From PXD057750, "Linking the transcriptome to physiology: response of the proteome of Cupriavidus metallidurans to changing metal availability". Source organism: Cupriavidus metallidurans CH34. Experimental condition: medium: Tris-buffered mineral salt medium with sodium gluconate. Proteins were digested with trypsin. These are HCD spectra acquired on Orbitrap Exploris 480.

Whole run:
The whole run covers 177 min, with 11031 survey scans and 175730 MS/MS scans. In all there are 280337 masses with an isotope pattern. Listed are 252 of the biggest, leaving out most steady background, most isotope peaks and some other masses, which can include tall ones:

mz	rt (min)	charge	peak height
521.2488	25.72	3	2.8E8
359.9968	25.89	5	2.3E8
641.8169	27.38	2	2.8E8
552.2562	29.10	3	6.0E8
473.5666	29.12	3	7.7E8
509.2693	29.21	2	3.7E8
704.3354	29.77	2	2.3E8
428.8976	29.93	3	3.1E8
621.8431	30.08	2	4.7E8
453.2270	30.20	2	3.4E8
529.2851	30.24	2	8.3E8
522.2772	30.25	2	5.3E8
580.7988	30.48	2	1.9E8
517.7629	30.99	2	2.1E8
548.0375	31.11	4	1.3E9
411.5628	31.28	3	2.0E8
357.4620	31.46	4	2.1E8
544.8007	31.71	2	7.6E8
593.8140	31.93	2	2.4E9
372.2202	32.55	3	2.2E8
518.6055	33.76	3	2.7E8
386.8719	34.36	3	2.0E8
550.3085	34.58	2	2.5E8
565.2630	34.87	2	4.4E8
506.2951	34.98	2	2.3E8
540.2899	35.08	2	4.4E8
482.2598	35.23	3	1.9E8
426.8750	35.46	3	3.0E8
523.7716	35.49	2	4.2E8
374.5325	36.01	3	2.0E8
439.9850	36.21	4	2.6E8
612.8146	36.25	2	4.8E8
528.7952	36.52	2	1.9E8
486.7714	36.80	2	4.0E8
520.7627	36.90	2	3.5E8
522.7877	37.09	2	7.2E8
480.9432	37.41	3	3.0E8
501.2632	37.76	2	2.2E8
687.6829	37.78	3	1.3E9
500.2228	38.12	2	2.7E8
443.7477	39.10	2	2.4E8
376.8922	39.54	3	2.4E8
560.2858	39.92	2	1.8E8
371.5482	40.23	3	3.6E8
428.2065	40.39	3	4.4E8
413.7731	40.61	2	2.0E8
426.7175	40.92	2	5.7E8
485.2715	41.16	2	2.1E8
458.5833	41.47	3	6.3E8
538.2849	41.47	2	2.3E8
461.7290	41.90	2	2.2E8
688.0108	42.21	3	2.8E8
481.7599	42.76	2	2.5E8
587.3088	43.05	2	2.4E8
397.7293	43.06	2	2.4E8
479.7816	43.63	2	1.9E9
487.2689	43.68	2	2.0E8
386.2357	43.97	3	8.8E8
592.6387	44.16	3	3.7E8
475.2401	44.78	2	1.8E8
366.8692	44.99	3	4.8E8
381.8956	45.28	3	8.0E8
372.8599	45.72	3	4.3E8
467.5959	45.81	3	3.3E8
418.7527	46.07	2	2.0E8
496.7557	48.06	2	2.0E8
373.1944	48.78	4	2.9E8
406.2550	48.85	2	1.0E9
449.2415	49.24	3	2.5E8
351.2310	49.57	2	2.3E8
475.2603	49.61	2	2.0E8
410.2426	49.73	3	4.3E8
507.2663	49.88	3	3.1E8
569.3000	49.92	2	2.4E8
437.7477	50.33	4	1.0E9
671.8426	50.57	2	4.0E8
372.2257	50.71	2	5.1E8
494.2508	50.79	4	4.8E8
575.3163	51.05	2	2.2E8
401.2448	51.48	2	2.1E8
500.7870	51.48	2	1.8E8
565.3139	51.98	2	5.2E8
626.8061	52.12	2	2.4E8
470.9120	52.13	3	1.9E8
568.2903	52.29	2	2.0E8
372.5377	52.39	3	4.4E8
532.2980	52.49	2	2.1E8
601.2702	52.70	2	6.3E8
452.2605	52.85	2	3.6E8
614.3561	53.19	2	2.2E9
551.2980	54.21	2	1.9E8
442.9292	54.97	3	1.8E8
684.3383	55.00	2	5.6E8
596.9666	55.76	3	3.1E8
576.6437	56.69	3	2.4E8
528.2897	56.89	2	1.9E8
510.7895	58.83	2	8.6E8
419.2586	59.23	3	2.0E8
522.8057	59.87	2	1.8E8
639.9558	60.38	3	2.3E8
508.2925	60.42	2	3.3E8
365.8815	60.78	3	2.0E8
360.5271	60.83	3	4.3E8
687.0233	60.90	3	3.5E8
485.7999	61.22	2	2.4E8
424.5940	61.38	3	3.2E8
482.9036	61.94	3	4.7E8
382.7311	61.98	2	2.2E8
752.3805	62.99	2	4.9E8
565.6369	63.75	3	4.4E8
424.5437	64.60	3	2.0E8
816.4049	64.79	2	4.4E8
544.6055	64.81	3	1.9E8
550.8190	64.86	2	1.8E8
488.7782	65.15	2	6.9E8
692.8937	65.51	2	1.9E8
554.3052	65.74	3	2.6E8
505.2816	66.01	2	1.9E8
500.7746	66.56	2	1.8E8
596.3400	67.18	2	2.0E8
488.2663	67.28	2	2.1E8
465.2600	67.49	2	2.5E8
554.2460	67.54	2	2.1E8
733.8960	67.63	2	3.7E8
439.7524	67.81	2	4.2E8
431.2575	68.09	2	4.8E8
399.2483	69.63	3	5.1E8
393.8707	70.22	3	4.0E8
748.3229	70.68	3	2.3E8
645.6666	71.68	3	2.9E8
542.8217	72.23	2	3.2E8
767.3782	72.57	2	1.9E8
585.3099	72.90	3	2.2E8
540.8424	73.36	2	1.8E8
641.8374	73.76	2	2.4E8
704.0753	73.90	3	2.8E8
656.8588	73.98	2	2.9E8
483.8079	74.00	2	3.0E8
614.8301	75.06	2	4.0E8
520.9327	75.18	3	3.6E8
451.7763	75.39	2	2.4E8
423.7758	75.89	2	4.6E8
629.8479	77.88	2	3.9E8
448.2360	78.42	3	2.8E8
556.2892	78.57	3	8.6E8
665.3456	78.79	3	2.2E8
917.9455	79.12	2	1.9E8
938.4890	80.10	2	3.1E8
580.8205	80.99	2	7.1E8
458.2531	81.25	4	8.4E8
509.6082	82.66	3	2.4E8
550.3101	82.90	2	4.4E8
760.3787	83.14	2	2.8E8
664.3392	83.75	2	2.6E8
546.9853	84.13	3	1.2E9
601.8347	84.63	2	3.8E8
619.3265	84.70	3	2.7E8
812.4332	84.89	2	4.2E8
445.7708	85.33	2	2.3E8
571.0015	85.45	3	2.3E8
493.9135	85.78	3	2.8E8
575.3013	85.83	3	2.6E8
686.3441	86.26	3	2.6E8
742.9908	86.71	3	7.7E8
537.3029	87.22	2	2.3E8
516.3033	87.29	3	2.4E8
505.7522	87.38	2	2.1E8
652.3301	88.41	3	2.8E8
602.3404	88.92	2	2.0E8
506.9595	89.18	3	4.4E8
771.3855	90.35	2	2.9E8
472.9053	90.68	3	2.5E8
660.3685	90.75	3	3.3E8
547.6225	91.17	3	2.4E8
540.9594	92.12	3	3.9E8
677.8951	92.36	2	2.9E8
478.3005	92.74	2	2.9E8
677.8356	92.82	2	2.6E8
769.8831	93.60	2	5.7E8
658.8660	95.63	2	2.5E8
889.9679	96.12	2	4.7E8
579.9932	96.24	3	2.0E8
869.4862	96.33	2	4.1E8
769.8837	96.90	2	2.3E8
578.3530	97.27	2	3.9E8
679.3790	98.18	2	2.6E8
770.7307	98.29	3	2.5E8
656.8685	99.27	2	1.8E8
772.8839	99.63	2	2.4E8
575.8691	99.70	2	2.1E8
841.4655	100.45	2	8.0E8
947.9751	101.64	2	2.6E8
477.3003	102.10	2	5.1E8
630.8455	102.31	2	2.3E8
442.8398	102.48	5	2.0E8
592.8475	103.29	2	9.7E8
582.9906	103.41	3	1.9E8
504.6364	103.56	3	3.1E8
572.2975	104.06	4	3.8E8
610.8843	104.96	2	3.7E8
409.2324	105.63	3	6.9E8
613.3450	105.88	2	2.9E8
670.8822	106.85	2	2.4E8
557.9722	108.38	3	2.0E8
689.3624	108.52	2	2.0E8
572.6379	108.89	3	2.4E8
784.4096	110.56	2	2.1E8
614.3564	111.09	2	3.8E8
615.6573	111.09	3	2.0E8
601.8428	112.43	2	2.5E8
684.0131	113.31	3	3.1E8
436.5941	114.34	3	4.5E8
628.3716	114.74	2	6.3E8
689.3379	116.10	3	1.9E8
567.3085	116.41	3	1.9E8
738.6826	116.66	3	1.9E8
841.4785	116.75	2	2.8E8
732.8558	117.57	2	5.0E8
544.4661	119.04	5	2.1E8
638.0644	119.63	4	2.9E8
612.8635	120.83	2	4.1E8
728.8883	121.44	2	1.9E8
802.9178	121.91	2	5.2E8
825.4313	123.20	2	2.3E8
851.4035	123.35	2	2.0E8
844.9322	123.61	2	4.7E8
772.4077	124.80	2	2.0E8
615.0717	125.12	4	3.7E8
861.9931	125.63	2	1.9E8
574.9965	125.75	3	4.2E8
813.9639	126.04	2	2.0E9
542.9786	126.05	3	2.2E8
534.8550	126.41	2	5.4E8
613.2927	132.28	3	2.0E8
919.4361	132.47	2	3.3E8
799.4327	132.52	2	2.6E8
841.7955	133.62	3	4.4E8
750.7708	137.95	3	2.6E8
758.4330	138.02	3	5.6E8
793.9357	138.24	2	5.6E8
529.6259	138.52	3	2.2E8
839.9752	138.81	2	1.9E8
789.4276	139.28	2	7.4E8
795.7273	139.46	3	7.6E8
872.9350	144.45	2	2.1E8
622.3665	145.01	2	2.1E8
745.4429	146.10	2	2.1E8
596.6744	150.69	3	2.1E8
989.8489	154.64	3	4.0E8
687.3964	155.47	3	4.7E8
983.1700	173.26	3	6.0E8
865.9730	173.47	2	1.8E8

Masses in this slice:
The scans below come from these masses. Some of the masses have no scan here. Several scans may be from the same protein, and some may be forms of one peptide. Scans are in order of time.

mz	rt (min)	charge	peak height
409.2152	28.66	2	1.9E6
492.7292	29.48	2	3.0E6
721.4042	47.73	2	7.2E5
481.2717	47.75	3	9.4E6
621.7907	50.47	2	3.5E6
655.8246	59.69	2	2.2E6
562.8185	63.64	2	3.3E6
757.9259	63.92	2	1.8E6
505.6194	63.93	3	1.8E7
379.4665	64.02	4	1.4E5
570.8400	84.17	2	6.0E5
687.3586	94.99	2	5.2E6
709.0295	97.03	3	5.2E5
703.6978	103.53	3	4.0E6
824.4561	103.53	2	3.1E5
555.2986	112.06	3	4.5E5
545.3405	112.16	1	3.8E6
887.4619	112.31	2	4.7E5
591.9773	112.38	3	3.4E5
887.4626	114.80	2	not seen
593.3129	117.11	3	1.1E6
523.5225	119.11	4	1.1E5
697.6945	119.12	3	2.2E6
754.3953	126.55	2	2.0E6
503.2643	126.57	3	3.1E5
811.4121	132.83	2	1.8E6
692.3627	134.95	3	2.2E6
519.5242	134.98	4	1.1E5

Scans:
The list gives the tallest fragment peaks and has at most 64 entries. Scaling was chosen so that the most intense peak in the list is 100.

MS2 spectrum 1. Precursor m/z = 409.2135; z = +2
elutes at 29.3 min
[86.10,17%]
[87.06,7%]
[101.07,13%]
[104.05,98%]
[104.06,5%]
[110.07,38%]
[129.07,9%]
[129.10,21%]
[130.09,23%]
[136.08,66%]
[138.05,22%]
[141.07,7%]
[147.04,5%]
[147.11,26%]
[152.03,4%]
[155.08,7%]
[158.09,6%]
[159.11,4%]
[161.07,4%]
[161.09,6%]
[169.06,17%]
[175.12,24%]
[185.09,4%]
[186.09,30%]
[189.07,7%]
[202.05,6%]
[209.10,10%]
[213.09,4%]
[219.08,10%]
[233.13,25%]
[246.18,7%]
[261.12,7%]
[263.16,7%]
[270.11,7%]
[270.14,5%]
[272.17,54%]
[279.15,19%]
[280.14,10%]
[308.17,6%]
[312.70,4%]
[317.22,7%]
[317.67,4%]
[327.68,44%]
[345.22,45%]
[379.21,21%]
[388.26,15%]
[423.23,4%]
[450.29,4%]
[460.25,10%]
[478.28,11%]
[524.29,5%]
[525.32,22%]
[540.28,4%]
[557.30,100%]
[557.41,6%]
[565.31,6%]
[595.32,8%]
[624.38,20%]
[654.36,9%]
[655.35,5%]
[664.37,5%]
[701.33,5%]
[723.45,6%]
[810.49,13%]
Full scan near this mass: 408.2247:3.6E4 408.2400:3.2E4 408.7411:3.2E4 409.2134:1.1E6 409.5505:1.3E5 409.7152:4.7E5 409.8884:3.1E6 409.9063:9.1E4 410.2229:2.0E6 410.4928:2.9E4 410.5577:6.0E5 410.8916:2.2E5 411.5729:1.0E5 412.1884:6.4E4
Top candidate: YPPDGIR (85%)
Interpreted peaks: imm L/I (86.10), imm Y (136.08), y1-17 (158.09), y1 (175.12), a2 (233.13), b2 (261.12), internal PDG (270.11), y5^2 (279.15), y6^2 (327.68), y3 (345.22), y4 (460.25), y5-17 (540.28), y5 (557.30), y6 (654.36)
Likely interfering peptide: MGQTSVVHAAVK/3 at m/z 409.89, with y1 (147.11), b2 (189.07), y2 (246.18), y3 (317.22), y5 (525.32), y6 (624.38), y7 (723.45)

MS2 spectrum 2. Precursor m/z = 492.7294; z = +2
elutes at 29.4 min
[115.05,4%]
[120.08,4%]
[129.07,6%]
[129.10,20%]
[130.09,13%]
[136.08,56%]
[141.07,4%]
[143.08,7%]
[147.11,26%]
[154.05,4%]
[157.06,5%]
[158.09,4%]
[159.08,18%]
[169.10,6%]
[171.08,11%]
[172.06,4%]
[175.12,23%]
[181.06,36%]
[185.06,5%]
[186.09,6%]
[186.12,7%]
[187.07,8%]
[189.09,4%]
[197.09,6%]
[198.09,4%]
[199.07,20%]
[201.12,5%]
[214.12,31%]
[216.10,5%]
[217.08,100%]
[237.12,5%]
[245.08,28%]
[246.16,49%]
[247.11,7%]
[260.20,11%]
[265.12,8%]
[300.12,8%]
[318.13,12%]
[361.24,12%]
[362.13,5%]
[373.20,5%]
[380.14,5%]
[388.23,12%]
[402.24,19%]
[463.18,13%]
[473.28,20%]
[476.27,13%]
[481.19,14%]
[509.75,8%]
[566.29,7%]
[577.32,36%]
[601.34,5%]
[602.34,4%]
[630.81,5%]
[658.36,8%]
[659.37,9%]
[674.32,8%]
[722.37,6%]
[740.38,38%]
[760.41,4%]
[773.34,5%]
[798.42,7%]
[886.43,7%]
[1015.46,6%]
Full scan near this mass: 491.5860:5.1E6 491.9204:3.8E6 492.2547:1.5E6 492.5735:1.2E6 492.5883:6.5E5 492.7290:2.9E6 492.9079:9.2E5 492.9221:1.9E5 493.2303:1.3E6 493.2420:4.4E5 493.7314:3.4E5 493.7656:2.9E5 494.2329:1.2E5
Top candidate: DEYTDTIK (99%)
Interpreted peaks: y1-18 (129.10), y1-17 (130.09), imm Y (136.08), y1 (147.11), a2 (217.08), b2 (245.08), y2 (260.20), internal TDT-18 (300.12), internal TDT (318.13), y3 (361.24), a3 (380.14), y4 (476.27), internal YTDT (481.19), y5 (577.32), y6-18 (722.37), y6 (740.38)

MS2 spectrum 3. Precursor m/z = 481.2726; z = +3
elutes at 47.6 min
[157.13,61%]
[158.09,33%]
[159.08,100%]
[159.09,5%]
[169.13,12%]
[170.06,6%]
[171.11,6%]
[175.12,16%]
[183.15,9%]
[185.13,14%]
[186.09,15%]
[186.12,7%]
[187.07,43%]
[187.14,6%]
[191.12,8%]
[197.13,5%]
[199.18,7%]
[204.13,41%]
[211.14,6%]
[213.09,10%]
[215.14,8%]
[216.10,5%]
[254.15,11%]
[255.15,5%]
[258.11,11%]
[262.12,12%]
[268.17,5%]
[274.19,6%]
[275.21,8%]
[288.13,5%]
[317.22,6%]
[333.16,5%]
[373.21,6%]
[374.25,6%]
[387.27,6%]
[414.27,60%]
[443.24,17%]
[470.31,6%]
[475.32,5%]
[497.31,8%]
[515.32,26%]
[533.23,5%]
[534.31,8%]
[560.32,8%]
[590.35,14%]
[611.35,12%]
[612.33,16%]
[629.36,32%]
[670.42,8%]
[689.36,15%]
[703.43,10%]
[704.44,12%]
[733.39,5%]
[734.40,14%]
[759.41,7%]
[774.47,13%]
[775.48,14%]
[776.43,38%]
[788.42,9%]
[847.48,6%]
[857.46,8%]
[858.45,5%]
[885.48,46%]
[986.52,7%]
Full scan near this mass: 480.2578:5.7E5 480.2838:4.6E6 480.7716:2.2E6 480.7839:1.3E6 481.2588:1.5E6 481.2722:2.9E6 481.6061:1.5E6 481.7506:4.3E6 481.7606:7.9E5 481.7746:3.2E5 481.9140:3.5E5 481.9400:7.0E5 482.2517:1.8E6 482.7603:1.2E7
Top candidate: AIGTLTPVEADAKR (99%)
Interpreted peaks: a2 (157.13), y1-17 (158.09), y1 (175.12), b2 (185.13), internal ADA (258.11), internal GTLT (373.21), y3 (374.25), y8^2 (443.24), y5 (560.32), y6 (689.36), y7 (788.42), y8 (885.48), y9 (986.52)

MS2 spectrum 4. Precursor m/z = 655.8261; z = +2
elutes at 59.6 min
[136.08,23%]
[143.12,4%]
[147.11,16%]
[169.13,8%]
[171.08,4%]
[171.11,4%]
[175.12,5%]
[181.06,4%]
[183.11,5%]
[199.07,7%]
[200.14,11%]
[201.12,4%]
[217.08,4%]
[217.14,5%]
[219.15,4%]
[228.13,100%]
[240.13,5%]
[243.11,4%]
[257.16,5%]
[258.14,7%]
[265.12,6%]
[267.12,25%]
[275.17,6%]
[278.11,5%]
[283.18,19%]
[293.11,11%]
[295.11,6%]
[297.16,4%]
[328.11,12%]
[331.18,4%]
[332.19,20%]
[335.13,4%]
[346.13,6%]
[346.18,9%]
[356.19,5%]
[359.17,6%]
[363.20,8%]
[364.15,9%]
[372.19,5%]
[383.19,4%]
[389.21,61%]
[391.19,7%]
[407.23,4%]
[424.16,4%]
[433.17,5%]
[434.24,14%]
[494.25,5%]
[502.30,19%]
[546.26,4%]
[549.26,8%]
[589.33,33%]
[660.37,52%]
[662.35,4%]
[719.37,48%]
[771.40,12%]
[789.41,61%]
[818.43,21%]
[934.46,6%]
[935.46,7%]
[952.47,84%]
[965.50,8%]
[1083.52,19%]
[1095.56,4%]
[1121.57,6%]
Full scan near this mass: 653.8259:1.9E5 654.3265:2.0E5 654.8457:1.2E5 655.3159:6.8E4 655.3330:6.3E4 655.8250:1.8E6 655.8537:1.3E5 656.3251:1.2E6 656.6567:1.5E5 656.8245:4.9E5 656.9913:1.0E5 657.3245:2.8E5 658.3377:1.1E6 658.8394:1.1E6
Top candidate: GGLMYEASIGGQK (99%)
Interpreted peaks: imm Y (136.08), internal GL-28 (143.12), y1 (147.11), internal GL (171.11), internal SI-18 (183.11), a3 (200.14), internal SI (201.12), b3 (228.13), internal GGQ (243.11), y2-18 (257.16), y2-17 (258.14), internal YE-28 (265.12), internal MY-28 (267.12), y2 (275.17), internal YE (293.11), internal MY (295.11), a4 (331.18), y3 (332.19), internal IGGQ (356.19), b4 (359.17), internal YEA (364.15), y4-17 (372.19), y4 (389.21), internal MYE (424.16), y5 (502.30), y6 (589.33), y7 (660.37), y8-18 (771.40), y8 (789.41), y9-18 (934.46), y9-18+i (935.46), y9 (952.47), y10 (1083.52)
Likely interfering peptide: ESEFVGLDSATR/2 at m/z 655.81, with y1 (175.12), b2 (217.08), b3 (346.13), y4 (434.24), y5 (549.26), y7 (719.37), y8 (818.43), y9 (965.50)

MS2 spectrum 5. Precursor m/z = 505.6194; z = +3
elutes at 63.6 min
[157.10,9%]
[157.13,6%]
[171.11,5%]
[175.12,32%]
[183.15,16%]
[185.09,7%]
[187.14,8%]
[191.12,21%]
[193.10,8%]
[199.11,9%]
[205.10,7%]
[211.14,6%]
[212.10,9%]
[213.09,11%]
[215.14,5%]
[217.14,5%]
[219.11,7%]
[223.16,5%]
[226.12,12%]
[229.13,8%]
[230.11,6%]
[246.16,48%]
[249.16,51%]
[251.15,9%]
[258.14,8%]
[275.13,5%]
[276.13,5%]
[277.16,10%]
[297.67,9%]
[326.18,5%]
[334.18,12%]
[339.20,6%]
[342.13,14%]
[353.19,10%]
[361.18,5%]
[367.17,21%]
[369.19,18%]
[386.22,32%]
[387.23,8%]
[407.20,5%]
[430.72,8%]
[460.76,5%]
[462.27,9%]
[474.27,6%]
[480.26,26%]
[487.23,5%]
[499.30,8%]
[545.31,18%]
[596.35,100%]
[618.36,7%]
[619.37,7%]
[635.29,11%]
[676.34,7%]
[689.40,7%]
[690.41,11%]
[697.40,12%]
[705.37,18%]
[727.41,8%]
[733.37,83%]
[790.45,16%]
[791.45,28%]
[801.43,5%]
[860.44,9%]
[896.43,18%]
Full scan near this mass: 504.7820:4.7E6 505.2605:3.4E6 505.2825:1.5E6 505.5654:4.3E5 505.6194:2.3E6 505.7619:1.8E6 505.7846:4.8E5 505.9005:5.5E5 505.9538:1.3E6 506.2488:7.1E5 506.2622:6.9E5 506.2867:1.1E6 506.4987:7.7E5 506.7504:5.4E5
Top candidate: TQHLPQITPLPNR (99%)
Interpreted peaks: y1 (175.12), b2-18 (212.10), b2-17 (213.09), b2 (230.11), b6^2 (353.19), b3 (367.17), y3-17 (369.19), y3 (386.22), b4 (480.26), y4 (499.30), y5 (596.35), y6 (697.40), b6 (705.37), b7-17 (801.43)

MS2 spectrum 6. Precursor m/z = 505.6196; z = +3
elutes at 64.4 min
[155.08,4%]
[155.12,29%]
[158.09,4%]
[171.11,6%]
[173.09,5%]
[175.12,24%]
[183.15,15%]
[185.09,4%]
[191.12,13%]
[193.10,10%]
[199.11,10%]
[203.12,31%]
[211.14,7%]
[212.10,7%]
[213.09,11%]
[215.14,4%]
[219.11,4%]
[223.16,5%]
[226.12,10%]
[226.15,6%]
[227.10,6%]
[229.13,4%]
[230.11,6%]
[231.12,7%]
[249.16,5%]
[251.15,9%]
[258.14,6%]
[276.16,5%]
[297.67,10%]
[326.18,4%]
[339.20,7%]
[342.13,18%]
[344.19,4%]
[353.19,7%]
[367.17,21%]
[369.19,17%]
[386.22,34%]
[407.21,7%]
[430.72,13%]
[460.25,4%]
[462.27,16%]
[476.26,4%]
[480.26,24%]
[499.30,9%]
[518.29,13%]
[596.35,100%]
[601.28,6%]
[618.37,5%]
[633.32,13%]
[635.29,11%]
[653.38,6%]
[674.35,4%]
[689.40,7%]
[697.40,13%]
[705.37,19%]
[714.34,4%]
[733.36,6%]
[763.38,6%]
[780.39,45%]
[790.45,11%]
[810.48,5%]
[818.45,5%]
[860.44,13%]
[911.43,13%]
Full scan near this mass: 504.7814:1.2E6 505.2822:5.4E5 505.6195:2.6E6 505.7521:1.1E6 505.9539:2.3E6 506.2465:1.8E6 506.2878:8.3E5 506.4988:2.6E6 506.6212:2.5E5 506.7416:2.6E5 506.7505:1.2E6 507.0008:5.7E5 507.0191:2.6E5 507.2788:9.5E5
Same precursor as scan 5. Recurring here: scan 5's b4, b6, b6^2, y1, y3, y4, y5 and y6.
Top candidate: TQHLPQITPLPNR (99%)
Interpreted peaks: y1-17 (158.09), internal TP-28 (171.11), y1 (175.12), internal LP-28 (183.15), internal TP (199.11), internal LP (211.14), b2-18 (212.10), b2-17 (213.09), internal IT (215.14), internal HL-28 (223.16), internal PQ (226.12), b2 (230.11), internal HL (251.15), b6-18^2 (344.19), b6^2 (353.19), b3 (367.17), y3-17 (369.19), y3 (386.22), b8^2 (460.25), internal QHLP (476.26), b4 (480.26), y4 (499.30), y5 (596.35), y6 (697.40), b6 (705.37), a7 (790.45), y7 (810.48), b7 (818.45)
Likely interfering peptide: GYKIPDFPEDPKTEEEK/4 at m/z 506.25, with b4 (462.27), y5 (635.29), b6 (674.35), y6 (763.38), y7 (860.44)

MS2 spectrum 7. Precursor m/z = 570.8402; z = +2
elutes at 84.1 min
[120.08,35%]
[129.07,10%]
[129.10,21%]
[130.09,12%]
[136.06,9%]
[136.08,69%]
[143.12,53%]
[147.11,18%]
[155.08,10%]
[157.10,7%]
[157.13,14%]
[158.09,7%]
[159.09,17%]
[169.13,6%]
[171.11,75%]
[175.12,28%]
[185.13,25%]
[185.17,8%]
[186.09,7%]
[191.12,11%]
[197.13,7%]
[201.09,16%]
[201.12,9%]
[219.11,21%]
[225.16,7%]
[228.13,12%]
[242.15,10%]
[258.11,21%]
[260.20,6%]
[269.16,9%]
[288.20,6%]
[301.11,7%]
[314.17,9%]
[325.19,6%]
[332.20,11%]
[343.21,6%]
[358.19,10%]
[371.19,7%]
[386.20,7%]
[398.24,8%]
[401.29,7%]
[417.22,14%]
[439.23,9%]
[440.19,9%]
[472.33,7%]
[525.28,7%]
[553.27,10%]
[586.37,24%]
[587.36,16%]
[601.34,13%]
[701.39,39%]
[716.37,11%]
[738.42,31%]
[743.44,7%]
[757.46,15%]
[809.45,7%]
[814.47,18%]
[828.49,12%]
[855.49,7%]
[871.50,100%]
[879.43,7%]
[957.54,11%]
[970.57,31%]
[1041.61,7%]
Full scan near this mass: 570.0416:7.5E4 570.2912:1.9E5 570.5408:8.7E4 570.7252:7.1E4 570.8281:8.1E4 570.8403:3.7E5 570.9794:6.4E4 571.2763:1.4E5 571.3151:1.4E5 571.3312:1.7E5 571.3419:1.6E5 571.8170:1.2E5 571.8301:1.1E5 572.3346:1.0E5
Top candidate: VAVGIDNALLR (99%)
Interpreted peaks: a2 (143.12), y1-17 (158.09), b2 (171.11), y1 (175.12), internal AVG (228.13), y2 (288.20), internal DNA (301.11), y3 (401.29), y4 (472.33), y5 (586.37), y6 (701.39), y7 (814.47), y8 (871.50), y9 (970.57), y10 (1041.61)

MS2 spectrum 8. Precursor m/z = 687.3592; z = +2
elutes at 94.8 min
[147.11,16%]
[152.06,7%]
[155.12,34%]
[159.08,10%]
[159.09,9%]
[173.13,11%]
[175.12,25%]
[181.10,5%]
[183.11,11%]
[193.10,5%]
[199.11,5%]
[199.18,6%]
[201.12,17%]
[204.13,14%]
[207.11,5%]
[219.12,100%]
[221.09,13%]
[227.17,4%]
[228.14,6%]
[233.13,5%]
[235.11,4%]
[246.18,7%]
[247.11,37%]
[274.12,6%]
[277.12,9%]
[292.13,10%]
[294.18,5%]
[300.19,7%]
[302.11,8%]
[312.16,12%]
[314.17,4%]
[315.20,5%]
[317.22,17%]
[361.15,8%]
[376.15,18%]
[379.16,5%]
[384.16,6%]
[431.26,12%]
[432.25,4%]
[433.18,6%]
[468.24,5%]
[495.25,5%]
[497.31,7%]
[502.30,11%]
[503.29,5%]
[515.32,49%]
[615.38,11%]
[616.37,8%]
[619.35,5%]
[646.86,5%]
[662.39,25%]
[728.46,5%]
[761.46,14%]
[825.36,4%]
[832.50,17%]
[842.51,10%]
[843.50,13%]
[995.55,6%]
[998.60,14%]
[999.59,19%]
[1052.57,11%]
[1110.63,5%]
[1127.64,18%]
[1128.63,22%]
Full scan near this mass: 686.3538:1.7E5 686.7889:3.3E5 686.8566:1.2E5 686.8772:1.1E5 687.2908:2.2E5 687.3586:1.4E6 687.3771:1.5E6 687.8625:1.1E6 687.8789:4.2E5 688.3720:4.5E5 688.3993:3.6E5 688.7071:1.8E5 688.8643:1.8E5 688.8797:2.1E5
Top candidate: SAYGYAVFPTIGK (99%)
Interpreted peaks: y1 (147.11), b2 (159.08), y2 (204.13), internal AYG (292.13), y3-17 (300.19), y3 (317.22), b4-18 (361.15), b4 (379.16), internal YGY (384.16), y5-18 (497.31), y5 (515.32), y6 (662.39), y7 (761.46), y8 (832.50), y9 (995.55), y10 (1052.57)
Likely interfering peptide: M(+15.99)VEGVNILANAVK/2 at m/z 687.38, with y2 (246.18), b2 (247.11), b3 (376.15), y4 (431.26), b4 (433.18), y5 (502.30), y6 (615.38), y7 (728.46), y8 (842.51), y10 (998.60), y11 (1127.64)

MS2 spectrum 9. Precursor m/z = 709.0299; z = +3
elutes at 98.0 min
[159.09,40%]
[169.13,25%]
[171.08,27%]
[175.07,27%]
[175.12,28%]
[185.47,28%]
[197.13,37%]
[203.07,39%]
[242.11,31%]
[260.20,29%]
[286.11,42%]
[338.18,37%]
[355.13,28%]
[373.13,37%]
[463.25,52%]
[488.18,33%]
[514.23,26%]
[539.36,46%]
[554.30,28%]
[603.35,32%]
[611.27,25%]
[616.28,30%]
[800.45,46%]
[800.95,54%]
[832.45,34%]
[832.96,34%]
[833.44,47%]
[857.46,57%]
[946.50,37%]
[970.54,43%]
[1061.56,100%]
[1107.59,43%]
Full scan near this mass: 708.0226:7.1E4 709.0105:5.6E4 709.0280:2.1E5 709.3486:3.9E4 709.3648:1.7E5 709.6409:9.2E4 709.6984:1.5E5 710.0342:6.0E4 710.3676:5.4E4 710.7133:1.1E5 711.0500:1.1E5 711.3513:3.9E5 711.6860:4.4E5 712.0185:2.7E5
Top candidate: DSTSAPVVRPPWNDPVM(+15.99)LK (90%)
Interpreted peaks: imm W (159.09), a2 (175.07), b2 (203.07), y2 (260.20), b3-18 (286.11), b4-18 (373.13), y5-64 (539.36), b11^2 (554.30), y5 (603.35), y14-64^2 (800.45), y14-64^2+i (800.95), y14^2 (832.45), b11 (1107.59)

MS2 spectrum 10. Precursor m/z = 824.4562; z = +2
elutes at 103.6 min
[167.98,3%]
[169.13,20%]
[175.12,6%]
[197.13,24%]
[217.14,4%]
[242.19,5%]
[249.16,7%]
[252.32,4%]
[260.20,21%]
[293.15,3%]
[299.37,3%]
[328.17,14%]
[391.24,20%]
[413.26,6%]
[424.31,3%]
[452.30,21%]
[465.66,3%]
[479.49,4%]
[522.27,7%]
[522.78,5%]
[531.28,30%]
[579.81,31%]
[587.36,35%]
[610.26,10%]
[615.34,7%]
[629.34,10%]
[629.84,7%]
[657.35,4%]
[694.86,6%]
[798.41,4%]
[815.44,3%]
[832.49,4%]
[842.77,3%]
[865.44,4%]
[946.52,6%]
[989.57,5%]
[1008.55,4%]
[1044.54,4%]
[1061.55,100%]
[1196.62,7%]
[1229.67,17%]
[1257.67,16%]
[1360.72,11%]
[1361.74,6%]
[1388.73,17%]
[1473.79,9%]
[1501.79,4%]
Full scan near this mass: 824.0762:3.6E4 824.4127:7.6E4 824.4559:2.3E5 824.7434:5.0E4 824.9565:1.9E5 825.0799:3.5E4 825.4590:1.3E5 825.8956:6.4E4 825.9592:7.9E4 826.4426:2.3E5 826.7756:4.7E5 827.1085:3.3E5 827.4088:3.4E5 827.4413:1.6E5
Top candidate: PVVRPPWNDPVMLK (99%)
Interpreted peaks: a2 (169.13), b2 (197.13), y2-18 (242.19), y2 (260.20), internal PVM (328.17), y3 (391.24), a4 (424.31), b4 (452.30), b9-18^2 (522.27), b9^2 (531.28), b10^2 (579.81), y5 (587.36), internal PPWND (610.26), b11^2 (629.34), b12^2 (694.86), y7-18 (798.41), p-18^2 (815.44), b7 (832.49), b8 (946.52), b9-17 (1044.54), b9 (1061.55), y10 (1196.62), b11 (1257.67), a12 (1360.72), b12 (1388.73), b13 (1501.79)

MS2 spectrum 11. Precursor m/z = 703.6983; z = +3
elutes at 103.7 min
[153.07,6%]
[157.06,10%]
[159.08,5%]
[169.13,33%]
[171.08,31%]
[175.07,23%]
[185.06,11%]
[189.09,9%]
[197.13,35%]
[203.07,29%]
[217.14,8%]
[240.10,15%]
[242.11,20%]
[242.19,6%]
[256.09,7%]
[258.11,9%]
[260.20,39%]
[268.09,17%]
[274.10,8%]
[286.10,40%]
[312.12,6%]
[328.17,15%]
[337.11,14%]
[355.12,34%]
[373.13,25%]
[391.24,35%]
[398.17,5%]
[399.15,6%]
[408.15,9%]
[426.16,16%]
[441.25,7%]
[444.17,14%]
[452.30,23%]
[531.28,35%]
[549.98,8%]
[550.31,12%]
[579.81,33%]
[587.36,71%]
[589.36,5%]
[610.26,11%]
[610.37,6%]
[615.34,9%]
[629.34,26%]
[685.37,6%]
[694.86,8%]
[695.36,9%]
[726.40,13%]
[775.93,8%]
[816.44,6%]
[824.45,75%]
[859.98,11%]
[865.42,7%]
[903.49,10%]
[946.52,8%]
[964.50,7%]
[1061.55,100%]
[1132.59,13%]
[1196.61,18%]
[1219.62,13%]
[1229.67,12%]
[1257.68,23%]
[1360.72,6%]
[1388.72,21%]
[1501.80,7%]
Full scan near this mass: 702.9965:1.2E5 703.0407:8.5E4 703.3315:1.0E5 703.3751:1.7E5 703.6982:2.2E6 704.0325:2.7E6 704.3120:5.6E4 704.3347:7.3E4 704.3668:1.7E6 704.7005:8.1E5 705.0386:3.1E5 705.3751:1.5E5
Relative to scan 9, the neutral mass is about 15.99 Da lighter. The peaks in common include that scan's b2 and y2. Moved by the same mass, divided by the ion's charge: that scan's y5 to 587.36, y14^2 to 824.45.
Top candidate: DSTSAPVVRPPWNDPVMLK (99%)
Interpreted peaks: a2 (175.07), b2-18 (185.06), b2 (203.07), y2-18 (242.19), y2 (260.20), b3-18 (286.10), internal PVM (328.17), b4-18 (373.13), y3 (391.24), internal PVML (441.25), b5-18 (444.17), internal PVVR (452.30), y5 (587.36), internal PPWND (610.26), y6-17 (685.37), y12^2 (726.40), y13^2 (775.93), y14^2 (824.45), y15^2 (859.98), y16^2 (903.49), y10 (1196.61)

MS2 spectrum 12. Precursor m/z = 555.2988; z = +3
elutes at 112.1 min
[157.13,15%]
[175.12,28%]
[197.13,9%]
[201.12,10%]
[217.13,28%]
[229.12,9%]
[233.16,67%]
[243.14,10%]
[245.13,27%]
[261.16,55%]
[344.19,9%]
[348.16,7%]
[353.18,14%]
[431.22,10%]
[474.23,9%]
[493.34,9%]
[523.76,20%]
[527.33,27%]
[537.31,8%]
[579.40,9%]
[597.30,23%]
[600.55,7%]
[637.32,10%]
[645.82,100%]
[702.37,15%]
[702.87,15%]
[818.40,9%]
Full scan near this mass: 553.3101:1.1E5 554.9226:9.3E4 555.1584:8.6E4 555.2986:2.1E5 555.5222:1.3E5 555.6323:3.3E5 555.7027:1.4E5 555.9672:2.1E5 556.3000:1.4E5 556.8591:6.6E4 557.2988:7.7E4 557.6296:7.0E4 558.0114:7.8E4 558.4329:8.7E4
Top candidate: FLIPFVESAEEARR (99%)
Interpreted peaks: y1 (175.12), internal VE-28 (201.12), internal PF-28 (217.13), internal VE (229.12), a2 (233.16), internal PF (245.13), b2 (261.16), y8^2 (474.23), y9^2 (523.76), y10^2 (597.30), y11-17^2 (637.32), y11^2 (645.82), y12^2 (702.37), y12^2+i (702.87), y7 (818.40)

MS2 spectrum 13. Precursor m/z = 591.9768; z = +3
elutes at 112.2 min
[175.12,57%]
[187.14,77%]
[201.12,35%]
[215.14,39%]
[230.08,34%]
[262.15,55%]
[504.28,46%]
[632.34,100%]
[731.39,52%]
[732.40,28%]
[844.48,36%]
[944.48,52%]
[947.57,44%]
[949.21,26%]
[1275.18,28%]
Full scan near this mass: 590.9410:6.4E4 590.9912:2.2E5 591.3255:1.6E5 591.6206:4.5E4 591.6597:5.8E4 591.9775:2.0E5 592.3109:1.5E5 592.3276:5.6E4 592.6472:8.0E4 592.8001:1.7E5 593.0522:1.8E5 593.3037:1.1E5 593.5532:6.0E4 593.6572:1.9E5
Top candidate: TINDNIC(+57.02)VLVQIESR (90%)
Interpreted peaks: y1 (175.12), a2 (187.14), b2 (215.14), internal ND (230.08), y2 (262.15), y4 (504.28), y5 (632.34), y7 (844.48)

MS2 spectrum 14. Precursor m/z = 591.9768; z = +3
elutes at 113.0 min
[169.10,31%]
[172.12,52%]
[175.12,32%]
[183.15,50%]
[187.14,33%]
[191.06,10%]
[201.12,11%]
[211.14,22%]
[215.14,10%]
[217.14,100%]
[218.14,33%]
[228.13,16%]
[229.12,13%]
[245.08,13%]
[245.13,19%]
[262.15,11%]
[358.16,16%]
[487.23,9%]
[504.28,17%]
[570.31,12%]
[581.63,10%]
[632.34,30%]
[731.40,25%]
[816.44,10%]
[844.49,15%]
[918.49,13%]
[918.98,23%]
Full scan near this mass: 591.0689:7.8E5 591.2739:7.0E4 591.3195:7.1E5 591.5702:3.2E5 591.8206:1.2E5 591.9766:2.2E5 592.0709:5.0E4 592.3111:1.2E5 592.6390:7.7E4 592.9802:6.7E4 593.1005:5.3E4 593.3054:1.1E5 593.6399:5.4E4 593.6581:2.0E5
The same precursor as scan 13. Recurring here: that scan's b2, y1, y2, y4, y5 and y7.
Top candidate: TINDNIC(+57.02)VLVQIESR (99%)
Interpreted peaks: y1 (175.12), a2 (187.14), b2 (215.14), y2 (262.15), y4 (504.28), y5 (632.34), y6 (731.40), y7 (844.49)

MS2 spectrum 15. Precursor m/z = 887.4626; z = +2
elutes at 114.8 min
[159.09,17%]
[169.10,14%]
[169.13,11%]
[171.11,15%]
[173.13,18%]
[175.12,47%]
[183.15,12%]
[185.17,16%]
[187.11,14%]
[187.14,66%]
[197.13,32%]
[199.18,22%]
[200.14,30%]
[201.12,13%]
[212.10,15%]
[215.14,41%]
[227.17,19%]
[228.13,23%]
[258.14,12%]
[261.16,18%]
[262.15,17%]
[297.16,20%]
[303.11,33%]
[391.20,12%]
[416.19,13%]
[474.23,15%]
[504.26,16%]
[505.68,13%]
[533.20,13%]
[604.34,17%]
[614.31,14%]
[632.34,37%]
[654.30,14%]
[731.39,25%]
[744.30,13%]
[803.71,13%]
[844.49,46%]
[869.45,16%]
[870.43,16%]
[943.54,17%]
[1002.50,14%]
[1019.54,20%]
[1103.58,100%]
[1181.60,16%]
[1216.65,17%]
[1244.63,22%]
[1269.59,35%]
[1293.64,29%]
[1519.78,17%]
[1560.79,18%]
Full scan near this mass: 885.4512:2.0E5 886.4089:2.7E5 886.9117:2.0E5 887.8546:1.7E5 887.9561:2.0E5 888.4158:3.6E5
Same neutral mass as scan 13, at another charge, but 3 min later. The peaks in common include that scan's b2, y1, y2, y5 and y7.
Top candidate: TINDNIC(+57.02)VLVQIESR (99%)
Interpreted peaks: y1 (175.12), a2 (187.14), b2-18 (197.13), b2 (215.14), y2 (262.15), y3 (391.20), y5 (632.34), b6-17 (654.30), y7 (844.49), y8 (943.54), y9 (1103.58), y10 (1216.65)

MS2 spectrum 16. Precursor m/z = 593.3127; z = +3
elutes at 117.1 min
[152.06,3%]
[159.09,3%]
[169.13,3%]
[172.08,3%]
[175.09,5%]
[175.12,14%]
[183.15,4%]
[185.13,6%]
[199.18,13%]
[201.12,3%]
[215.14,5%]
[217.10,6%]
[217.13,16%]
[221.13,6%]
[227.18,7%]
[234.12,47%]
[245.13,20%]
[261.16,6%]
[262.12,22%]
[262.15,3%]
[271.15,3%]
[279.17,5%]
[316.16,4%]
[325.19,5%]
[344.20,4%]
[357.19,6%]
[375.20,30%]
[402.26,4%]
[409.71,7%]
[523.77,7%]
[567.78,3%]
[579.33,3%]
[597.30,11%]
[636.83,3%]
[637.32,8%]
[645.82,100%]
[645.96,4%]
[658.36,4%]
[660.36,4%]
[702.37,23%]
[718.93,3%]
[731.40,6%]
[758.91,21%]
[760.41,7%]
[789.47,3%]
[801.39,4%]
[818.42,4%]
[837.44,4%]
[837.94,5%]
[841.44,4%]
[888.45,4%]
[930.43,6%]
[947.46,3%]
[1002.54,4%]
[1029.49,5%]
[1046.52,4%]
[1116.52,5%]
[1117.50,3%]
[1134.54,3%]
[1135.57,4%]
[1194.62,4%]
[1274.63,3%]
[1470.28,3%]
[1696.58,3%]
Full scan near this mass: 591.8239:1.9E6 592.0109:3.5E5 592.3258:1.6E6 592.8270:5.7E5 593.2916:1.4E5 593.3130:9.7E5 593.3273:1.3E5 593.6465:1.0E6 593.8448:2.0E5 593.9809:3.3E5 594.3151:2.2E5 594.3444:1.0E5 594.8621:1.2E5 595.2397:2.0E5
Relative to scan 12, this peptide measures about 114.04 Da heavier. Shared peaks include that scan's y1, y7, y9^2, y10^2, y11^2 and y12^2. Moved by the same mass: scan 12's b2 to 375.20 (b3 here).
Top candidate: NFLIPFVESAEEARR (99%)
Interpreted peaks: y1 (175.12), internal LI-28 (199.18), internal PF-28 (217.13), internal LI (227.18), a2 (234.12), internal PF (245.13), internal FL (261.16), b2 (262.12), internal PFV (344.20), b3-18 (357.19), b3 (375.20), y3 (402.26), y7^2 (409.71), y9^2 (523.77), y10^2 (597.30), y11-18^2 (636.83), y11-17^2 (637.32), y11^2 (645.82), y12^2 (702.37), y13^2 (758.91), y7-17 (801.39), y7 (818.42), y8-17 (930.43), y8 (947.46), y9-17 (1029.49), y9 (1046.52)

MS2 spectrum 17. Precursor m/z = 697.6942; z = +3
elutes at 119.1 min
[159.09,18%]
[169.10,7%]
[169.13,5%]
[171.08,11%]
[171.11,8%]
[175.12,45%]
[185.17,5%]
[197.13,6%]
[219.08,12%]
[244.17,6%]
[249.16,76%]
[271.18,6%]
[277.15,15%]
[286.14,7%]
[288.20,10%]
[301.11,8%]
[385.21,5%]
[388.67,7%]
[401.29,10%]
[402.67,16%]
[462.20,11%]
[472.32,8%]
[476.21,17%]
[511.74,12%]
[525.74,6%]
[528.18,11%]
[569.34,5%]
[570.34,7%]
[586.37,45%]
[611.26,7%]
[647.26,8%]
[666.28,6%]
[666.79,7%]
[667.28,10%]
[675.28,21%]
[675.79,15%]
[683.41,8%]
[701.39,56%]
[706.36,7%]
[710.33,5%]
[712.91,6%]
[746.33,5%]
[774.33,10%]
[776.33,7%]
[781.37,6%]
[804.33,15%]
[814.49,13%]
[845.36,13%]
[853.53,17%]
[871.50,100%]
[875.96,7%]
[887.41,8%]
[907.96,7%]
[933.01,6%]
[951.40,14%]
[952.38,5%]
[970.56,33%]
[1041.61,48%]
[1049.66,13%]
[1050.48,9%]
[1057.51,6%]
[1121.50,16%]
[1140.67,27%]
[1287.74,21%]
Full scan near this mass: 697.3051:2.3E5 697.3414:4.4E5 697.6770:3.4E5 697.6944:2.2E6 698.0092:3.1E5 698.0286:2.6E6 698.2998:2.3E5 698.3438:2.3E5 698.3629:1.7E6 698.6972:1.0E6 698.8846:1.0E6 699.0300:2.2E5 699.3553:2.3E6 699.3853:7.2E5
Compared with scan 7, the neutral mass is about 950.39 Da heavier. Shared peaks include scan 7's y3, y4, y5, y6, y7, y8, y9 and y10. Shifted by that mass: scan 7's b2 to 1121.50 (b10 here).
Top candidate: YLDM(+15.99)GAHFVAVGIDNALLR (99%)
Interpreted peaks: internal VA (171.11), y1 (175.12), a2 (249.16), y2-17 (271.18), b2 (277.15), internal GID (286.14), y2 (288.20), internal DNA (301.11), internal VGID (385.21), y3 (401.29), b7^2 (402.67), y4 (472.32), b8^2 (476.21), b9^2 (525.74), y5-17 (569.34), y5 (586.37), b6 (667.28), y6 (701.39), y13^2 (712.91), a7 (776.33), b7 (804.33), y7 (814.49), y8 (871.50), y17-64^2 (875.96), b8-64 (887.41), y17^2 (907.96), b8 (951.40), y9 (970.56), y10 (1041.61), b9 (1050.48), b10-64 (1057.51), b10 (1121.50), y11 (1140.67), y12 (1287.74)

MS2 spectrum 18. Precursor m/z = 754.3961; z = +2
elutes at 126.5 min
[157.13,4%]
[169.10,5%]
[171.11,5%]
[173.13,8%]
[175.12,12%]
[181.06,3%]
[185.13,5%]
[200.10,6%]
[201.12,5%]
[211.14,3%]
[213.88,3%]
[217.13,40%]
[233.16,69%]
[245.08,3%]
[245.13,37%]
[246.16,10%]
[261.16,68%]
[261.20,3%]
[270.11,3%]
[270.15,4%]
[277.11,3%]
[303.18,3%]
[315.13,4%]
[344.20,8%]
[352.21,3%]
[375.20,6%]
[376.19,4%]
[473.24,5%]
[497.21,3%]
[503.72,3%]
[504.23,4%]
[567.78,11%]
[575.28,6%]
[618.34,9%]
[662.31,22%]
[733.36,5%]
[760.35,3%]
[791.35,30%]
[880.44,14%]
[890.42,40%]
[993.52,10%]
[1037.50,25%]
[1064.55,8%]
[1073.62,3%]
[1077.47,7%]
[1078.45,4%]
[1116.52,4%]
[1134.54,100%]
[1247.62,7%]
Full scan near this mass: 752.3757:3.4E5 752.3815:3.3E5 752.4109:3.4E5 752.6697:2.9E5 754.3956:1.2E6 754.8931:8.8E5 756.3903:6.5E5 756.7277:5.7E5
Compared with scan 12, the neutral mass is about 156.10 Da lighter. The peaks in common include that scan's b2 and y1. Shifted by that mass, divided by the ion's charge: that scan's y7 to 662.31 (y6 here), y11^2 to 567.78 (y10^2 here).
Top candidate: FLIPFVESAEEAR (99%)
Interpreted peaks: y1 (175.12), internal PF-28 (217.13), a2 (233.16), internal PF (245.13), y2 (246.16), b2 (261.16), internal PFV (344.20), y3 (375.20), internal FVE (376.19), internal PFVE (473.24), y10^2 (567.78), y5 (575.28), y6 (662.31), y7 (791.35), y8 (890.42), y9 (1037.50), y10 (1134.54), y11 (1247.62)

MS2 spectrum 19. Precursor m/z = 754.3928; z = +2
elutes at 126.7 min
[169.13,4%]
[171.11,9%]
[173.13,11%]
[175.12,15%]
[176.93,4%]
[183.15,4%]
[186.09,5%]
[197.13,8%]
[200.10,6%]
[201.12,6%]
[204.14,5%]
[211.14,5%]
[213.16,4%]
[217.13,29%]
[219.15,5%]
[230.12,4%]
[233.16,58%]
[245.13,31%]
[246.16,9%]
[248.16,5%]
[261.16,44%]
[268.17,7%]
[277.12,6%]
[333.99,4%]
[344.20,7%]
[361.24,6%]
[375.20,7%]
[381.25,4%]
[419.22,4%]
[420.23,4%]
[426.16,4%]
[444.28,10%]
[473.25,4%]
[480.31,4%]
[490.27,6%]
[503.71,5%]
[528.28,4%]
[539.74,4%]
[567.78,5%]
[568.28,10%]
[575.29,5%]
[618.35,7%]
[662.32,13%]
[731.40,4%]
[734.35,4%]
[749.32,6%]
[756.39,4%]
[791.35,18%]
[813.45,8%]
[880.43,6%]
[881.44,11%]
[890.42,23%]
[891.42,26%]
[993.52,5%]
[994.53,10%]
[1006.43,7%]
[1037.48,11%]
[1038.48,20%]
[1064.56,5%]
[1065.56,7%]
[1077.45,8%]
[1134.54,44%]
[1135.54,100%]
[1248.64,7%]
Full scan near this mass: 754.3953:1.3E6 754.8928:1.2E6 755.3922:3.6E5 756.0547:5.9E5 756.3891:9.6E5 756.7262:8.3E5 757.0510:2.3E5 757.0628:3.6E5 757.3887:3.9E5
The same precursor as scan 18 and at about the same time. Recurring here: that scan's y3, y5, y6, y7, y8, y9, y10 and y10^2.
Top candidate: FLIPFVESAEEAR (99%)
Interpreted peaks: y1 (175.12), a2 (233.16), y2 (246.16), b2 (261.16), internal PFV (344.20), y3 (375.20), y10^2 (567.78), y5 (575.29), b5 (618.35), y6 (662.32), y7 (791.35), y8 (890.42), y8+i (891.42), y9 (1037.48), y10 (1134.54)

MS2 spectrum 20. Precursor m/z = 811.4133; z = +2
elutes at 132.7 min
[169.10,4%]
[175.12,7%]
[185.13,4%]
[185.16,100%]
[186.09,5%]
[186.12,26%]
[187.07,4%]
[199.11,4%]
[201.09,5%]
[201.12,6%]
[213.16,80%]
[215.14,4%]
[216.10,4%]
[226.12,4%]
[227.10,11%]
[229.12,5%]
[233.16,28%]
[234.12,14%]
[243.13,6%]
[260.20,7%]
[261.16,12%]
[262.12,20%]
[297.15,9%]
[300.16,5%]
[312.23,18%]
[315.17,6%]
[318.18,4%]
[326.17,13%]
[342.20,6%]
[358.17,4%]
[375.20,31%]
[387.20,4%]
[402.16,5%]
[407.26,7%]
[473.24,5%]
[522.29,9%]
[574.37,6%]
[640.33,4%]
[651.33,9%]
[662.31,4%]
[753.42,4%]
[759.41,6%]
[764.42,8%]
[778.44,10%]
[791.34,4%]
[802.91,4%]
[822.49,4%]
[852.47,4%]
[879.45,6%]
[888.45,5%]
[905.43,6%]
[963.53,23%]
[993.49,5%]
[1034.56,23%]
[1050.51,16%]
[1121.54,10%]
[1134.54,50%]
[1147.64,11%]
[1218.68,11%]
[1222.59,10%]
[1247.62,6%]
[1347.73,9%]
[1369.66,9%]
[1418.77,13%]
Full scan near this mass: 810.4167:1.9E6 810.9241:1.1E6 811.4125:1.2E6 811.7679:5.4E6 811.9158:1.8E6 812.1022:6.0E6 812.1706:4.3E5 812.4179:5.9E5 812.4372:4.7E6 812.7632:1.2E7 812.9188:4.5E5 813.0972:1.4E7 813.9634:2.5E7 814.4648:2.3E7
Relative to scan 18, this peptide measures about 114.03 Da heavier. The peaks in common include scan 18's y1, y6 and y10. Shifted by that mass: that scan's b2 to 375.20 (b3 here).
Top candidate: NFLIPFVESAEEAR (60%)
Interpreted peaks: y1 (175.12), a2 (234.12), b2 (262.12), b3-17 (358.17), b3 (375.20), y6 (662.31), y10 (1134.54), b11 (1247.62)

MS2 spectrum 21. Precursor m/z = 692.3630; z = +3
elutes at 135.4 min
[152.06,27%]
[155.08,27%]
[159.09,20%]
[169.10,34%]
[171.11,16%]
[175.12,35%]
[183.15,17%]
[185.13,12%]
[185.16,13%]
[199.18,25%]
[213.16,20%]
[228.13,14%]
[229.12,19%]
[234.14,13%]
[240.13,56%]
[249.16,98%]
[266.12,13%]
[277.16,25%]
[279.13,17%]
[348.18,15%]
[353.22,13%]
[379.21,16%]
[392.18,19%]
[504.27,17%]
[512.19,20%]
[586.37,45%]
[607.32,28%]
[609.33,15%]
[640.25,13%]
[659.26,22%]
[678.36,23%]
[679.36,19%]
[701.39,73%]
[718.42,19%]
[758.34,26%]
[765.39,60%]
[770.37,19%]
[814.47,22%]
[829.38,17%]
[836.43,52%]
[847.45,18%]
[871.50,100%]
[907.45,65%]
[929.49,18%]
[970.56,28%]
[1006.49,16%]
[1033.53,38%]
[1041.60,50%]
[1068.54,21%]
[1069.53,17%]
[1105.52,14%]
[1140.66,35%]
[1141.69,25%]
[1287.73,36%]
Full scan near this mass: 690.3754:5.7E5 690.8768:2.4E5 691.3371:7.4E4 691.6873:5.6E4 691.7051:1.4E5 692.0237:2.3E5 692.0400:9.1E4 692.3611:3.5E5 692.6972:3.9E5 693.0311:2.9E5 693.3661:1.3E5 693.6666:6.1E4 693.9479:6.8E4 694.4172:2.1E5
Compared with scan 17, the neutral mass is about 15.99 Da lighter. The peaks in common include scan 17's y5, y6, y7, y8, y9, y10, y11 and y12. Shifted by that mass: that scan's b10 to 1105.52.
Top candidate: YLDMGAHFVAVGIDNALLR (99%)
Interpreted peaks: y1 (175.12), internal AVG (228.13), a2 (249.16), internal GAH (266.12), b2 (277.16), b3 (392.18), y5 (586.37), y6 (701.39), y7 (814.47), b16-17^2 (829.38), y8 (871.50), y9 (970.56), y10 (1041.60), b10 (1105.52), y11 (1140.66), y12 (1287.73)

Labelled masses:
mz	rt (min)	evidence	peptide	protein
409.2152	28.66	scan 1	YPPDGIR	garL
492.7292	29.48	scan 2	DEYTDTIK	Ysc84 actin-binding domain-containing protein (Q1LCP8)
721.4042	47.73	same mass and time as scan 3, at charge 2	AIGTLTPVEADAKR	garL
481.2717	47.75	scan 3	AIGTLTPVEADAKR	garL
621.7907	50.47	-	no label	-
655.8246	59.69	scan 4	GGLMYEASIGGQK	Ysc84 actin-binding domain-containing protein (Q1LCP8)
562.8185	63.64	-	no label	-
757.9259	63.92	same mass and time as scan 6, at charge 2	TQHLPQITPLPNR	garL
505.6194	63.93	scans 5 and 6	TQHLPQITPLPNR	garL
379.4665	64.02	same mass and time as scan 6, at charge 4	TQHLPQITPLPNR	garL
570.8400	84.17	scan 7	VAVGIDNALLR	garL
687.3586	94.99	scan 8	SAYGYAVFPTIGK	Ysc84 actin-binding domain-containing protein (Q1LCP8)
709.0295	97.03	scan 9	DSTSAPVVRPPWNDPVM(+15.99)LK	garL
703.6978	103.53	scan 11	DSTSAPVVRPPWNDPVMLK	garL
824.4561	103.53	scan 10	PVVRPPWNDPVMLK	garL
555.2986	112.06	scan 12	FLIPFVESAEEARR	garL
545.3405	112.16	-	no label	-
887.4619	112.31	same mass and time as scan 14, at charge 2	TINDNIC(+57.02)VLVQIESR	garL
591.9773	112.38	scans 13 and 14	TINDNIC(+57.02)VLVQIESR	garL
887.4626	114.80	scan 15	TINDNIC(+57.02)VLVQIESR	garL
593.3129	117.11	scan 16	NFLIPFVESAEEARR	garL
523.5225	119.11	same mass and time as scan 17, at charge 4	YLDM(+15.99)GAHFVAVGIDNALLR	garL
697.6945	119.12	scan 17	YLDM(+15.99)GAHFVAVGIDNALLR	garL
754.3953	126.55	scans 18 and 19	FLIPFVESAEEAR	garL
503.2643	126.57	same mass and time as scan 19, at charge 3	FLIPFVESAEEAR	garL
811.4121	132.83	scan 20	NFLIPFVESAEEAR (uncertain)	garL, if the peptide is right
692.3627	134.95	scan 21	YLDMGAHFVAVGIDNALLR	garL
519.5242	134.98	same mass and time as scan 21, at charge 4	YLDMGAHFVAVGIDNALLR	garL

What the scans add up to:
- Scans 1, 3, 5, 6, 7, 9, 10, 11, 12, 13, 14, 15, 16, 17, 18, 19 and 21: 11 peptides of Alpha-dehydro-beta-deoxy-D-glucarate aldolase (garL, Q1LMW0). These scans cover residues 2-14, 72-90, 99-113, 120-126, 146-160 and 217-249 of its 261 residues. Scan 20 may belong here too.
- Scans 2, 4 and 8: 3 peptides of Ysc84 actin-binding domain-containing protein (Rmet_5219, Q1LCP8). These scans cover residues 24-31, 45-57 and 170-182 of its 188 residues.